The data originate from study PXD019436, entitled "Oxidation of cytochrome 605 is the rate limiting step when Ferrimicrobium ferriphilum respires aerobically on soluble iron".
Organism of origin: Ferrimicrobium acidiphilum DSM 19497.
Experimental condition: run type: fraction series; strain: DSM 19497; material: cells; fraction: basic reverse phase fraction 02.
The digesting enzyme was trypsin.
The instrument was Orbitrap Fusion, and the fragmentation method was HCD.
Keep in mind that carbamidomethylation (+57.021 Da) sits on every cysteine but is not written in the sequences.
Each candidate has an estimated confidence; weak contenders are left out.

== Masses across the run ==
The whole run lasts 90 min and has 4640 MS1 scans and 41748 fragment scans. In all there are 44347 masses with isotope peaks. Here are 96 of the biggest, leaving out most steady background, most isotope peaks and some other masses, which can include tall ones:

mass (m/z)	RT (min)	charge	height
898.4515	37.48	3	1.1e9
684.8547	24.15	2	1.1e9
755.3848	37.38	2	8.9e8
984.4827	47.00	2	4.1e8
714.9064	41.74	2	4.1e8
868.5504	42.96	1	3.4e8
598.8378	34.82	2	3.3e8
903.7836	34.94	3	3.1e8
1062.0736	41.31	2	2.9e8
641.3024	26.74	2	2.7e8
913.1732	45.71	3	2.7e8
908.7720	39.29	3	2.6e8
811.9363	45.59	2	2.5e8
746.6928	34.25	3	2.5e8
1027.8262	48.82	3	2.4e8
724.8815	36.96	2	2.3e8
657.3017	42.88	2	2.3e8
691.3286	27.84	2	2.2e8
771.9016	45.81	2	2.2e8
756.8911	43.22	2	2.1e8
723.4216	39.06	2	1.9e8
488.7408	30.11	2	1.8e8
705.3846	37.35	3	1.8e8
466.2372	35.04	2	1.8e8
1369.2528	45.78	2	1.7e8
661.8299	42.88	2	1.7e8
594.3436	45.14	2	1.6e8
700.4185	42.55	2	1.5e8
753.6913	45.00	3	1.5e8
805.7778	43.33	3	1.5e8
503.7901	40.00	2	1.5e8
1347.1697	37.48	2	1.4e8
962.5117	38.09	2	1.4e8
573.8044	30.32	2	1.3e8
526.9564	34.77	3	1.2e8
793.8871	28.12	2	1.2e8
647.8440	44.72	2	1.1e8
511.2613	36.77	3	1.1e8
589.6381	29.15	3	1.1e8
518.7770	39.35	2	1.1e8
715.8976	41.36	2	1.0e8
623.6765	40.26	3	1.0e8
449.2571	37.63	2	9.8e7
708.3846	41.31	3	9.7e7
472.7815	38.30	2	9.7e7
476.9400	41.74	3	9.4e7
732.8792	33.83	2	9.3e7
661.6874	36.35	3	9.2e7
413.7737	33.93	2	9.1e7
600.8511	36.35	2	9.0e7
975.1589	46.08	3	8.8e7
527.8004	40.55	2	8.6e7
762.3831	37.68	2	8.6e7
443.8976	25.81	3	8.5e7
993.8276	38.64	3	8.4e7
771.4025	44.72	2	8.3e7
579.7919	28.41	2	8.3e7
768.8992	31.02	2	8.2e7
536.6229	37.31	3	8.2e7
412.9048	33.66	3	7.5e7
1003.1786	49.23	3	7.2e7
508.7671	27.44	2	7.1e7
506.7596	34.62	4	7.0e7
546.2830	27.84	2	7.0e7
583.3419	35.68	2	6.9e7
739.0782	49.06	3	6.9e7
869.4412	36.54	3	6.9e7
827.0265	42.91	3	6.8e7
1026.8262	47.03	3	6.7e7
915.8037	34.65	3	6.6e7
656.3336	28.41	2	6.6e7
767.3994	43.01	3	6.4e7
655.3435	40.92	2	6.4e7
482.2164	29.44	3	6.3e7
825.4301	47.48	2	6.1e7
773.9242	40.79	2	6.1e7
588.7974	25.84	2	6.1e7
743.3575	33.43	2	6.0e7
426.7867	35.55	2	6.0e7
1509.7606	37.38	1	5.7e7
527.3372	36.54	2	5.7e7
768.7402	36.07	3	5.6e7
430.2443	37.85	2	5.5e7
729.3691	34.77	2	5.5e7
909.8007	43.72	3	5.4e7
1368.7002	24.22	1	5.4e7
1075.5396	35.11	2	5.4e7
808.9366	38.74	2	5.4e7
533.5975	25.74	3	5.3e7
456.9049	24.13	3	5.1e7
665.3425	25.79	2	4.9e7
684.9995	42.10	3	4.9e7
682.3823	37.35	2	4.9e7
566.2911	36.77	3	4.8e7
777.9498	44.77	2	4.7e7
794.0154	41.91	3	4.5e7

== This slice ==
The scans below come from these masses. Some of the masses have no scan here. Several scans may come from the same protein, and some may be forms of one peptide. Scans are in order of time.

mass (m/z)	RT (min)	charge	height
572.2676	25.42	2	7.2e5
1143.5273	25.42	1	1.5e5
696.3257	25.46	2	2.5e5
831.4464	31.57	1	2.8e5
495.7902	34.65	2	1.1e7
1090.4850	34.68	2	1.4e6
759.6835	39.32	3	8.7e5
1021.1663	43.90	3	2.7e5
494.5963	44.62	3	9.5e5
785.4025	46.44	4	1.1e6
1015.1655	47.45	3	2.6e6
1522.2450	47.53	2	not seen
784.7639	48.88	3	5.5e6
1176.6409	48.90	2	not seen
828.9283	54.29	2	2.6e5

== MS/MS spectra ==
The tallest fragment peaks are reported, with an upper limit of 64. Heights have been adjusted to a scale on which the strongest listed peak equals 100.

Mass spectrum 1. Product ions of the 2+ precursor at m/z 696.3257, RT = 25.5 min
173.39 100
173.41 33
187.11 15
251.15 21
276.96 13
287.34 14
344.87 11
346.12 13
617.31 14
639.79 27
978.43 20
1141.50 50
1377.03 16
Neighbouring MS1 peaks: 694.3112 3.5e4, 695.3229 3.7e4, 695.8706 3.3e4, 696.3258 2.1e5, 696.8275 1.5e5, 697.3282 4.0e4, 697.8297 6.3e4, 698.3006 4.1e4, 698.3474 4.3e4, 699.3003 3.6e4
Shortlist:
1) LHYEDSQ[Deamidated]TLER (80%)
Fragment matches: y8 = 978.43, y9 = 1141.50, y10^2 = 639.79, b2 = 251.15

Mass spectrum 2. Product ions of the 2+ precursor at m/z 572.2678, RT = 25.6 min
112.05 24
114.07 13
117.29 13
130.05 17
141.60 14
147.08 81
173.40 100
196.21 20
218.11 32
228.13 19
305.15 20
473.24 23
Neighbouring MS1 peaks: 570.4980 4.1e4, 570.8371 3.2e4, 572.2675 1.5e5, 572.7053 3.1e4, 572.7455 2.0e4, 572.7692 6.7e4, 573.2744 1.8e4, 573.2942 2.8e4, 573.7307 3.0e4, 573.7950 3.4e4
Shortlist:
1) INVDDNPASAQ (99%)
Fragment matches: y1 = 147.08, y2 = 218.11, y3 = 305.15, y5 = 473.24, b2 = 228.13, y1-17 = 130.05

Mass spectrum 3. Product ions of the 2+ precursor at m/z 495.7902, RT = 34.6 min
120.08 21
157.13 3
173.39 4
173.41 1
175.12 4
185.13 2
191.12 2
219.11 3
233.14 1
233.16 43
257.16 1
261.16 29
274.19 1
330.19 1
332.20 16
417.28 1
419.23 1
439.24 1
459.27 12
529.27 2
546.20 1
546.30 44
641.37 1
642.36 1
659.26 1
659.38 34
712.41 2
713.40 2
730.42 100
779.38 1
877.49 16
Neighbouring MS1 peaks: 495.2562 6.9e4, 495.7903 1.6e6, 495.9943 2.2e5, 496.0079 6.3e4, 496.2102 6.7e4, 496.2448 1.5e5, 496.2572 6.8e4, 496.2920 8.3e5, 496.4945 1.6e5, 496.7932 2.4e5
Shortlist:
1) LFALSGQVR (99%)
Fragment matches: y1 = 175.12, y2 = 274.19, y4 = 459.27, y5 = 546.30, y6 = 659.38, y6^2 = 330.19, y7 = 730.42, y8 = 877.49, b2 = 261.16, b3 = 332.20, y2-17 = 257.16, y5-17 = 529.27, y6-18 = 641.37, y6-17 = 642.36, y7-18 = 712.41, y7-17 = 713.40, a2 = 233.16, internal-AL-28 = 157.13, internal-AL = 185.13, internal-FA-28 = 191.12, internal-FA = 219.11, internal-FALS = 419.23, F immonium = 120.08

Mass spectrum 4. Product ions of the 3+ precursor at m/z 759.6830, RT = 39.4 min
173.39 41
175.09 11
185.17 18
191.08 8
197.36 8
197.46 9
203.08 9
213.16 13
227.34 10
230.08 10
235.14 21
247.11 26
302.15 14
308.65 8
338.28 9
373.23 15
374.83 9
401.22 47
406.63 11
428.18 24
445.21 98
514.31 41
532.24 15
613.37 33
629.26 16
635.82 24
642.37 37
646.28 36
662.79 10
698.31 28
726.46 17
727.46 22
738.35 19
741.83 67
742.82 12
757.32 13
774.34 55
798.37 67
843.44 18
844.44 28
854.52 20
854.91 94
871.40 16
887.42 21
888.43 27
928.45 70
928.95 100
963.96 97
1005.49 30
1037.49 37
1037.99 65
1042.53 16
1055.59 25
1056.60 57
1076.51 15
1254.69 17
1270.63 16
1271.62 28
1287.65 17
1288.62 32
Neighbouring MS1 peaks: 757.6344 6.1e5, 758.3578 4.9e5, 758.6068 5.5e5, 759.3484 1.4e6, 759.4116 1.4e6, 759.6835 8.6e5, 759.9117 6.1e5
Shortlist:
1) AMM[Oxidation]AFLLSAYDRDEVGGEER isolated at M+1 (90%)
Fragment matches: y11^2 = 662.79, y12^2 = 698.31, y13^2 = 741.83, y14^2 = 798.37, y15^2 = 854.91, y16^2 = 928.45, y17^2 = 963.96, y18^2 = 1037.49, b2 = 203.08, y18-64^2 = 1005.49, b13-17^2 = 742.82, a2 = 175.09, y16^2 13C = 928.95, y18^2 13C = 1037.99

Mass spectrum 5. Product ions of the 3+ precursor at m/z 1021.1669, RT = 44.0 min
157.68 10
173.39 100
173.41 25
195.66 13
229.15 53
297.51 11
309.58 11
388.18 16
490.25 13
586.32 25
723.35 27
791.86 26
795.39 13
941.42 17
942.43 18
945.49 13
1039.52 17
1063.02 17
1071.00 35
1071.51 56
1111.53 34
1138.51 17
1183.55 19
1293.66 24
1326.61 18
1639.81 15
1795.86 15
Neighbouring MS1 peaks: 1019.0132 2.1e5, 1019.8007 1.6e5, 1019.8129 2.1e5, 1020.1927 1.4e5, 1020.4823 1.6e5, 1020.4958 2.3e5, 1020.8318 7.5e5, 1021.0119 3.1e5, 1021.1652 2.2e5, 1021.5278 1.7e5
Shortlist:
1) STQAVVLGYPEGGPLTYGSAGIM[Oxidation]AGFDATGR isolated at M+2 (60%)
Fragment matches: y7 = 723.35, y9 = 941.42, y11 = 1111.53, y14 = 1326.61, y22^2 = 1071.00, b4 = 388.18, b6 = 586.32, y17-64 = 1639.81, y22^2 13C = 1071.51

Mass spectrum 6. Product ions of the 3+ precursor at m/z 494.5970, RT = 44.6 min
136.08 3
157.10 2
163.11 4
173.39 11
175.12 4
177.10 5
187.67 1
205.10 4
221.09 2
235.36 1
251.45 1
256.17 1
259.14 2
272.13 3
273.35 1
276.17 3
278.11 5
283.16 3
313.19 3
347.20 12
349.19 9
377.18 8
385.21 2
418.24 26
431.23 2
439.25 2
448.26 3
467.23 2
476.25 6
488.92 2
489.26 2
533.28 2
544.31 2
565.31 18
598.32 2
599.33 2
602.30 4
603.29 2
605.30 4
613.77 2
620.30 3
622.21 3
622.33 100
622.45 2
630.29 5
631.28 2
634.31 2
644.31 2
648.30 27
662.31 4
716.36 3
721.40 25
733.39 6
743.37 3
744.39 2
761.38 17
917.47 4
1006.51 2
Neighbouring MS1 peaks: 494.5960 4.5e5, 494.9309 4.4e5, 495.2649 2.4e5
Shortlist:
1) YGGVVGDIVGFAATR (99%)
Fragment matches: y1 = 175.12, y2 = 276.17, y3 = 347.20, y4 = 418.24, y5 = 565.31, y5^2 = 283.16, y6 = 622.33, y7 = 721.40, b2 = 221.09, b3 = 278.11, b4 = 377.18, b5 = 476.25, b6 = 533.28, b7 = 648.30, b8 = 761.38, b10 = 917.47, y2-17 = 259.14, y6-17 = 605.30, b7-18 = 630.29, b8-18 = 743.37, a4 = 349.19, a7 = 620.30, a8 = 733.39, precursor-17^3 = 488.92, internal-GV = 157.10, internal-GF-28 = 177.10, internal-GF = 205.10, internal-GVV = 256.17, internal-VGD = 272.13, internal-GGVV = 313.19, internal-VGDI = 385.21, Y immonium = 136.08, precursor-17^3 13C = 489.26

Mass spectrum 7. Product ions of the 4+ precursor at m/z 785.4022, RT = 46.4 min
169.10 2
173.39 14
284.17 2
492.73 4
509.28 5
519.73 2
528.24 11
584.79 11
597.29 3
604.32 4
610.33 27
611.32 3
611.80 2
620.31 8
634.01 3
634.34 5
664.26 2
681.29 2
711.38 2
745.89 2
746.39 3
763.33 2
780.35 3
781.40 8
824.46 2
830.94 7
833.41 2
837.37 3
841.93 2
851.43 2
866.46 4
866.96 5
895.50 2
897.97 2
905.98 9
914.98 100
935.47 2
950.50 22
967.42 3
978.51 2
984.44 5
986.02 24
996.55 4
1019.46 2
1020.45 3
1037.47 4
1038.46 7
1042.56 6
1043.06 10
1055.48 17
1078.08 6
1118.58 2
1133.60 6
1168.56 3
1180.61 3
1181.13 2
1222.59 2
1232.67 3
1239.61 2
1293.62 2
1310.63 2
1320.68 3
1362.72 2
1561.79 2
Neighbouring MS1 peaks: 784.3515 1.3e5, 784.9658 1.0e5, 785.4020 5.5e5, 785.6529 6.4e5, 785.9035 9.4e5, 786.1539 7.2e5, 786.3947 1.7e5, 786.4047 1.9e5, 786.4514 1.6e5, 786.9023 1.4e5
Shortlist:
1) STTNNYVGFALAAPAVAQ[Deamidated]EVHTALTTPQHK (90%)
Fragment matches: y2 = 284.17, y4 = 509.28, y5 = 610.33, y6 = 711.38, y7 = 824.46, y8 = 895.50, y9 = 996.55, y10 = 1133.60, y11 = 1232.67, y13^2 = 745.89, y14 = 1561.79, y14^2 = 781.40, y15^2 = 830.94, y16^2 = 866.46, y17^2 = 914.98, y18^2 = 950.50, y18^3 = 634.01, y19^2 = 986.02, y20^2 = 1042.56, y21^2 = 1078.08, b6 = 681.29, b7 = 780.35, b8 = 837.37, b9 = 984.44, b10 = 1055.48, b11 = 1168.56, b12 = 1239.61, b13 = 1310.63, y17-18^2 = 905.98, b6-17 = 664.26, b7-17 = 763.33, b9-17 = 967.42, b10-18 = 1037.47, b10-17 = 1038.46, b12-17 = 1222.59, b13-17 = 1293.62, internal-AP = 169.10, internal-PAVAQ[Deamidated]E = 597.29, y18^3 13C = 634.34, y13^2 13C = 746.39, y16^2 13C = 866.96, y20^2 13C = 1043.06

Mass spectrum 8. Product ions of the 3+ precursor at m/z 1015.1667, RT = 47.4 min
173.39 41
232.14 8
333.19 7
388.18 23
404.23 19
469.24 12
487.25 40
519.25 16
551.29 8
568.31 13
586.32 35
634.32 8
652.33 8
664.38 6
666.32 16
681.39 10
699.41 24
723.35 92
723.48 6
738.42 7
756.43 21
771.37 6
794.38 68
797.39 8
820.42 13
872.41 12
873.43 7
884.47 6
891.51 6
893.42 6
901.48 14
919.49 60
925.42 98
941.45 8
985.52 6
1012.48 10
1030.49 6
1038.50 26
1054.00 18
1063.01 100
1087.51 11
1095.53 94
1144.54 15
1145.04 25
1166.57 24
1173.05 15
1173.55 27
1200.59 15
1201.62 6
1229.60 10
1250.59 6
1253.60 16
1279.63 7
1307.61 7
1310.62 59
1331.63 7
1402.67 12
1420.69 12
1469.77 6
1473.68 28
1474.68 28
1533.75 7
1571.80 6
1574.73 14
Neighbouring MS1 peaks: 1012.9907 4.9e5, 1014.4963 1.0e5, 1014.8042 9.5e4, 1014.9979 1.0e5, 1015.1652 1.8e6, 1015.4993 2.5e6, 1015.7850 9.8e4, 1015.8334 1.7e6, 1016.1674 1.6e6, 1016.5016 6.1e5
Shortlist:
1) STQAVVLGYPEGGPLTYGSAGIMAGFDATGR (99%)
Fragment matches: y2 = 232.14, y3 = 333.19, y4 = 404.23, y5 = 519.25, y6 = 666.32, y7 = 723.35, y8 = 794.38, y9 = 925.42, y10 = 1038.50, y11 = 1095.53, y12 = 1166.57, y13 = 1253.60, y14 = 1310.62, y15 = 1473.68, y16 = 1574.73, y22^2 = 1063.01, y23^2 = 1144.54, y24^2 = 1173.05, y25^2 = 1229.60, b4 = 388.18, b5 = 487.25, b6 = 586.32, b7 = 699.41, b8 = 756.43, b9 = 919.49, b15 = 1469.77, y20-17^2 = 941.45, y22-18^2 = 1054.00, b5-18 = 469.24, b6-18 = 568.31, b7-18 = 681.39, b8-18 = 738.42, b9-18 = 901.48, internal-PEGGPL = 551.29, y23^2 13C = 1145.04, y24^2 13C = 1173.55, y15 13C = 1474.68

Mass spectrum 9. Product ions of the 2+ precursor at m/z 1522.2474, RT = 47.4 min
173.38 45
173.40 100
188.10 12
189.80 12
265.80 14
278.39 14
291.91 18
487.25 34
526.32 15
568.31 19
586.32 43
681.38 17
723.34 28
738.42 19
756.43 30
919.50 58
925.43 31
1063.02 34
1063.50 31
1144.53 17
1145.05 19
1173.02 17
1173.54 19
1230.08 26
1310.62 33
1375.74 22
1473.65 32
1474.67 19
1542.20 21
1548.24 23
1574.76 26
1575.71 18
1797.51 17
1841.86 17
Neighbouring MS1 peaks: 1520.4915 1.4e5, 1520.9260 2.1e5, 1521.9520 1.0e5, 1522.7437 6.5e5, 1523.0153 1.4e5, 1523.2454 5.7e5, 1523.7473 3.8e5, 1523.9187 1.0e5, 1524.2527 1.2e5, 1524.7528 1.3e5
Same neutral mass as scan 8, at another charge and at about the same time. The peaks in common include that scan's b8, b9, y7, y9, y14, y22^2, y23^2 and y24^2.
Shortlist:
1) STQAVVLGYPEGGPLTYGSAGIMAGFDATGR (90%)
Fragment matches: y7 = 723.34, y9 = 925.43, y14 = 1310.62, y19 = 1841.86, y22^2 = 1063.02, y23^2 = 1144.53, y24^2 = 1173.02, b5 = 487.25, b6 = 586.32, b8 = 756.43, b9 = 919.50, b6-18 = 568.31, b8-18 = 738.42

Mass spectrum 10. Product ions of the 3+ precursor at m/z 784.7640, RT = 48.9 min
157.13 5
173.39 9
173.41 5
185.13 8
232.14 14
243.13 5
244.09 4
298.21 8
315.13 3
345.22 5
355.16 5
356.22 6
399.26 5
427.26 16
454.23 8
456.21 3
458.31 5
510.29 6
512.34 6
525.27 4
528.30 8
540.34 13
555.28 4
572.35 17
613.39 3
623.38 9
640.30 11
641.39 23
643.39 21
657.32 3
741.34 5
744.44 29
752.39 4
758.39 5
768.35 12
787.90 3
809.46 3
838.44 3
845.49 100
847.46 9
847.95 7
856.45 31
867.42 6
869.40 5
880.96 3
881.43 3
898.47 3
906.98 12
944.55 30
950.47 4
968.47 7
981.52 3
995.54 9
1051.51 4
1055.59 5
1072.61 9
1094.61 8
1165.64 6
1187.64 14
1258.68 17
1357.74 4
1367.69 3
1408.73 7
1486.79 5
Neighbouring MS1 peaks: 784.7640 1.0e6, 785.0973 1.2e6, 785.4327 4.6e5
Shortlist:
1) ALLELTPQEVADQVTTANLLGR (99%)
Fragment matches: y2 = 232.14, y3 = 345.22, y4 = 458.31, y5 = 572.35, y6 = 643.39, y7 = 744.44, y8 = 845.49, y9 = 944.55, y10 = 1072.61, y11 = 1187.64, y12 = 1258.68, y13 = 1357.74, y14 = 1486.79, y16^2 = 856.45, y17^2 = 906.98, b2 = 185.13, b3 = 298.21, b4 = 427.26, b5 = 540.34, b6 = 641.39, b9 = 995.54, b10 = 1094.61, b11 = 1165.64, b13 = 1408.73, y10-17 = 1055.59, y16-17^2 = 847.95, y17-17^2 = 898.47, b6-18 = 623.38, a2 = 157.13, a4 = 399.26, a5 = 512.34, a6 = 613.39, internal-LE = 243.13, internal-DQ = 244.09, internal-ADQ = 315.13, internal-PQE = 355.16, internal-LLE = 356.22, internal-PQEV = 454.23, internal-TPQE = 456.21, internal-PQEVA = 525.27, internal-PQEVAD = 640.30

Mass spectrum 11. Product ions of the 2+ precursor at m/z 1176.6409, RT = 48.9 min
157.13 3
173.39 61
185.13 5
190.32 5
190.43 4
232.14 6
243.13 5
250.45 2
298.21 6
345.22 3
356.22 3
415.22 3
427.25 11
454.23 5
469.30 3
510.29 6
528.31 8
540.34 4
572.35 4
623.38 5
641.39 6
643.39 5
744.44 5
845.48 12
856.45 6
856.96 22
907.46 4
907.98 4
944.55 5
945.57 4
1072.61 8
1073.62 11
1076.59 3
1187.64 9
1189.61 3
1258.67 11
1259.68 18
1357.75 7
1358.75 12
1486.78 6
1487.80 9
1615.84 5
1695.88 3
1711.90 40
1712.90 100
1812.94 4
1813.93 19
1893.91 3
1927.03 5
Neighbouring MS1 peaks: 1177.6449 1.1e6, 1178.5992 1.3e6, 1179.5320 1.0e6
The same neutral mass as scan 10, in a different charge state and at about the same time. The peaks in common include scan 10's y8, y9, y10, y11, y12, y13, y14 and y16^2.
Shortlist:
1) ALLELTPQEVADQVTTANLLGR (99%)
Fragment matches: y2 = 232.14, y3 = 345.22, y5 = 572.35, y6 = 643.39, y7 = 744.44, y8 = 845.48, y9 = 944.55, y10 = 1072.61, y11 = 1187.64, y12 = 1258.67, y13 = 1357.75, y14 = 1486.78, y16 = 1711.90, y16^2 = 856.45, y17 = 1812.94, b2 = 185.13, b3 = 298.21, b4 = 427.25, b5 = 540.34, b6 = 641.39, b6-18 = 623.38, b10-18 = 1076.59, a2 = 157.13, internal-LLE = 356.22, internal-PQEV = 454.23, internal-LLEL = 469.30, y12 13C = 1259.68, y14 13C = 1487.80

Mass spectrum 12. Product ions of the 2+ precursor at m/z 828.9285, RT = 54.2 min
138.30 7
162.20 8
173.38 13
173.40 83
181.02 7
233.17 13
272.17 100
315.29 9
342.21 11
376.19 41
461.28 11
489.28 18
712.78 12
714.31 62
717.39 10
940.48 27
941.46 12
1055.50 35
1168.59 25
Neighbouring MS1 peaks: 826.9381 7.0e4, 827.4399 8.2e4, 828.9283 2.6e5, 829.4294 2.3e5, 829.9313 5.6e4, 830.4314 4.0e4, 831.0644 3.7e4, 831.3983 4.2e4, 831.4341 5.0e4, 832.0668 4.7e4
Shortlist:
1) FLDLLN[Deamidated]LLPDDDPR (90%)
Fragment matches: y2 = 272.17, y6 = 714.31, y8 = 940.48, y9 = 1055.50, y10 = 1168.59, b3 = 376.19, b4 = 489.28, b6 = 717.39, a2 = 233.17, a4 = 461.28, internal-LDL = 342.21

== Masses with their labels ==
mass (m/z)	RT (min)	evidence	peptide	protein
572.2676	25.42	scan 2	INVDDNPASAQ	trxA1
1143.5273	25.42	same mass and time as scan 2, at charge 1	INVDDNPASAQ	trxA1
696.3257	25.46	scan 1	LHYEDSQ[Deamidated]TLER (uncertain)	nqo1, if the peptide is right
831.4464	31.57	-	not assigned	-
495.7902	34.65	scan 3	LFALSGQVR	nqo1
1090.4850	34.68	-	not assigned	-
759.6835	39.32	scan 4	AMM[Oxidation]AFLLSAYDRDEVGGEER isolated at M+1	glyQS
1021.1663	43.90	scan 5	STQAVVLGYPEGGPLTYGSAGIM[Oxidation]AGFDATGR isolated at M+2 (uncertain)	Serine proteasec (A0A0D8FY13), if the peptide is right
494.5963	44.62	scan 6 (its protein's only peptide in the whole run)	YGGVVGDIVGFAATR	spoIIIE (rests on one peptide)
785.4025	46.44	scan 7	STTNNYVGFALAAPAVAQ[Deamidated]EVHTALTTPQHK	Serine proteasec (A0A0D8FY13)
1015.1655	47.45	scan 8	STQAVVLGYPEGGPLTYGSAGIMAGFDATGR	Serine proteasec (A0A0D8FY13)
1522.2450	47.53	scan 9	STQAVVLGYPEGGPLTYGSAGIMAGFDATGR	Serine proteasec (A0A0D8FY13)
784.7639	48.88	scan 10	ALLELTPQEVADQVTTANLLGR	nqo1
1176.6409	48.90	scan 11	ALLELTPQEVADQVTTANLLGR	nqo1
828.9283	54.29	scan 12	FLDLLN[Deamidated]LLPDDDPR	trxA1

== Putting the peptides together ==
- Scans 2 and 12: 2 peptides of Thioredoxin (trxA1, A0A0D8FWZ9). These scans cover residues 58-68 and 211-224 of its 237 residues.
- Scans 3, 10 and 11: 2 peptides of NADH-quinone oxidoreductase subunit 1 (nqo1, A0A0D8FWY3). These scans cover residues 33-54 and 239-247 of its 431 residues. Scan 1 may belong here too.
- Scans 7, 8 and 9: 2 peptides of Serine proteasec (FEAC_10990, A0A0D8FY13). These scans cover residues 291-321 and 364-393 of its 401 residues. Scan 5 may belong here too.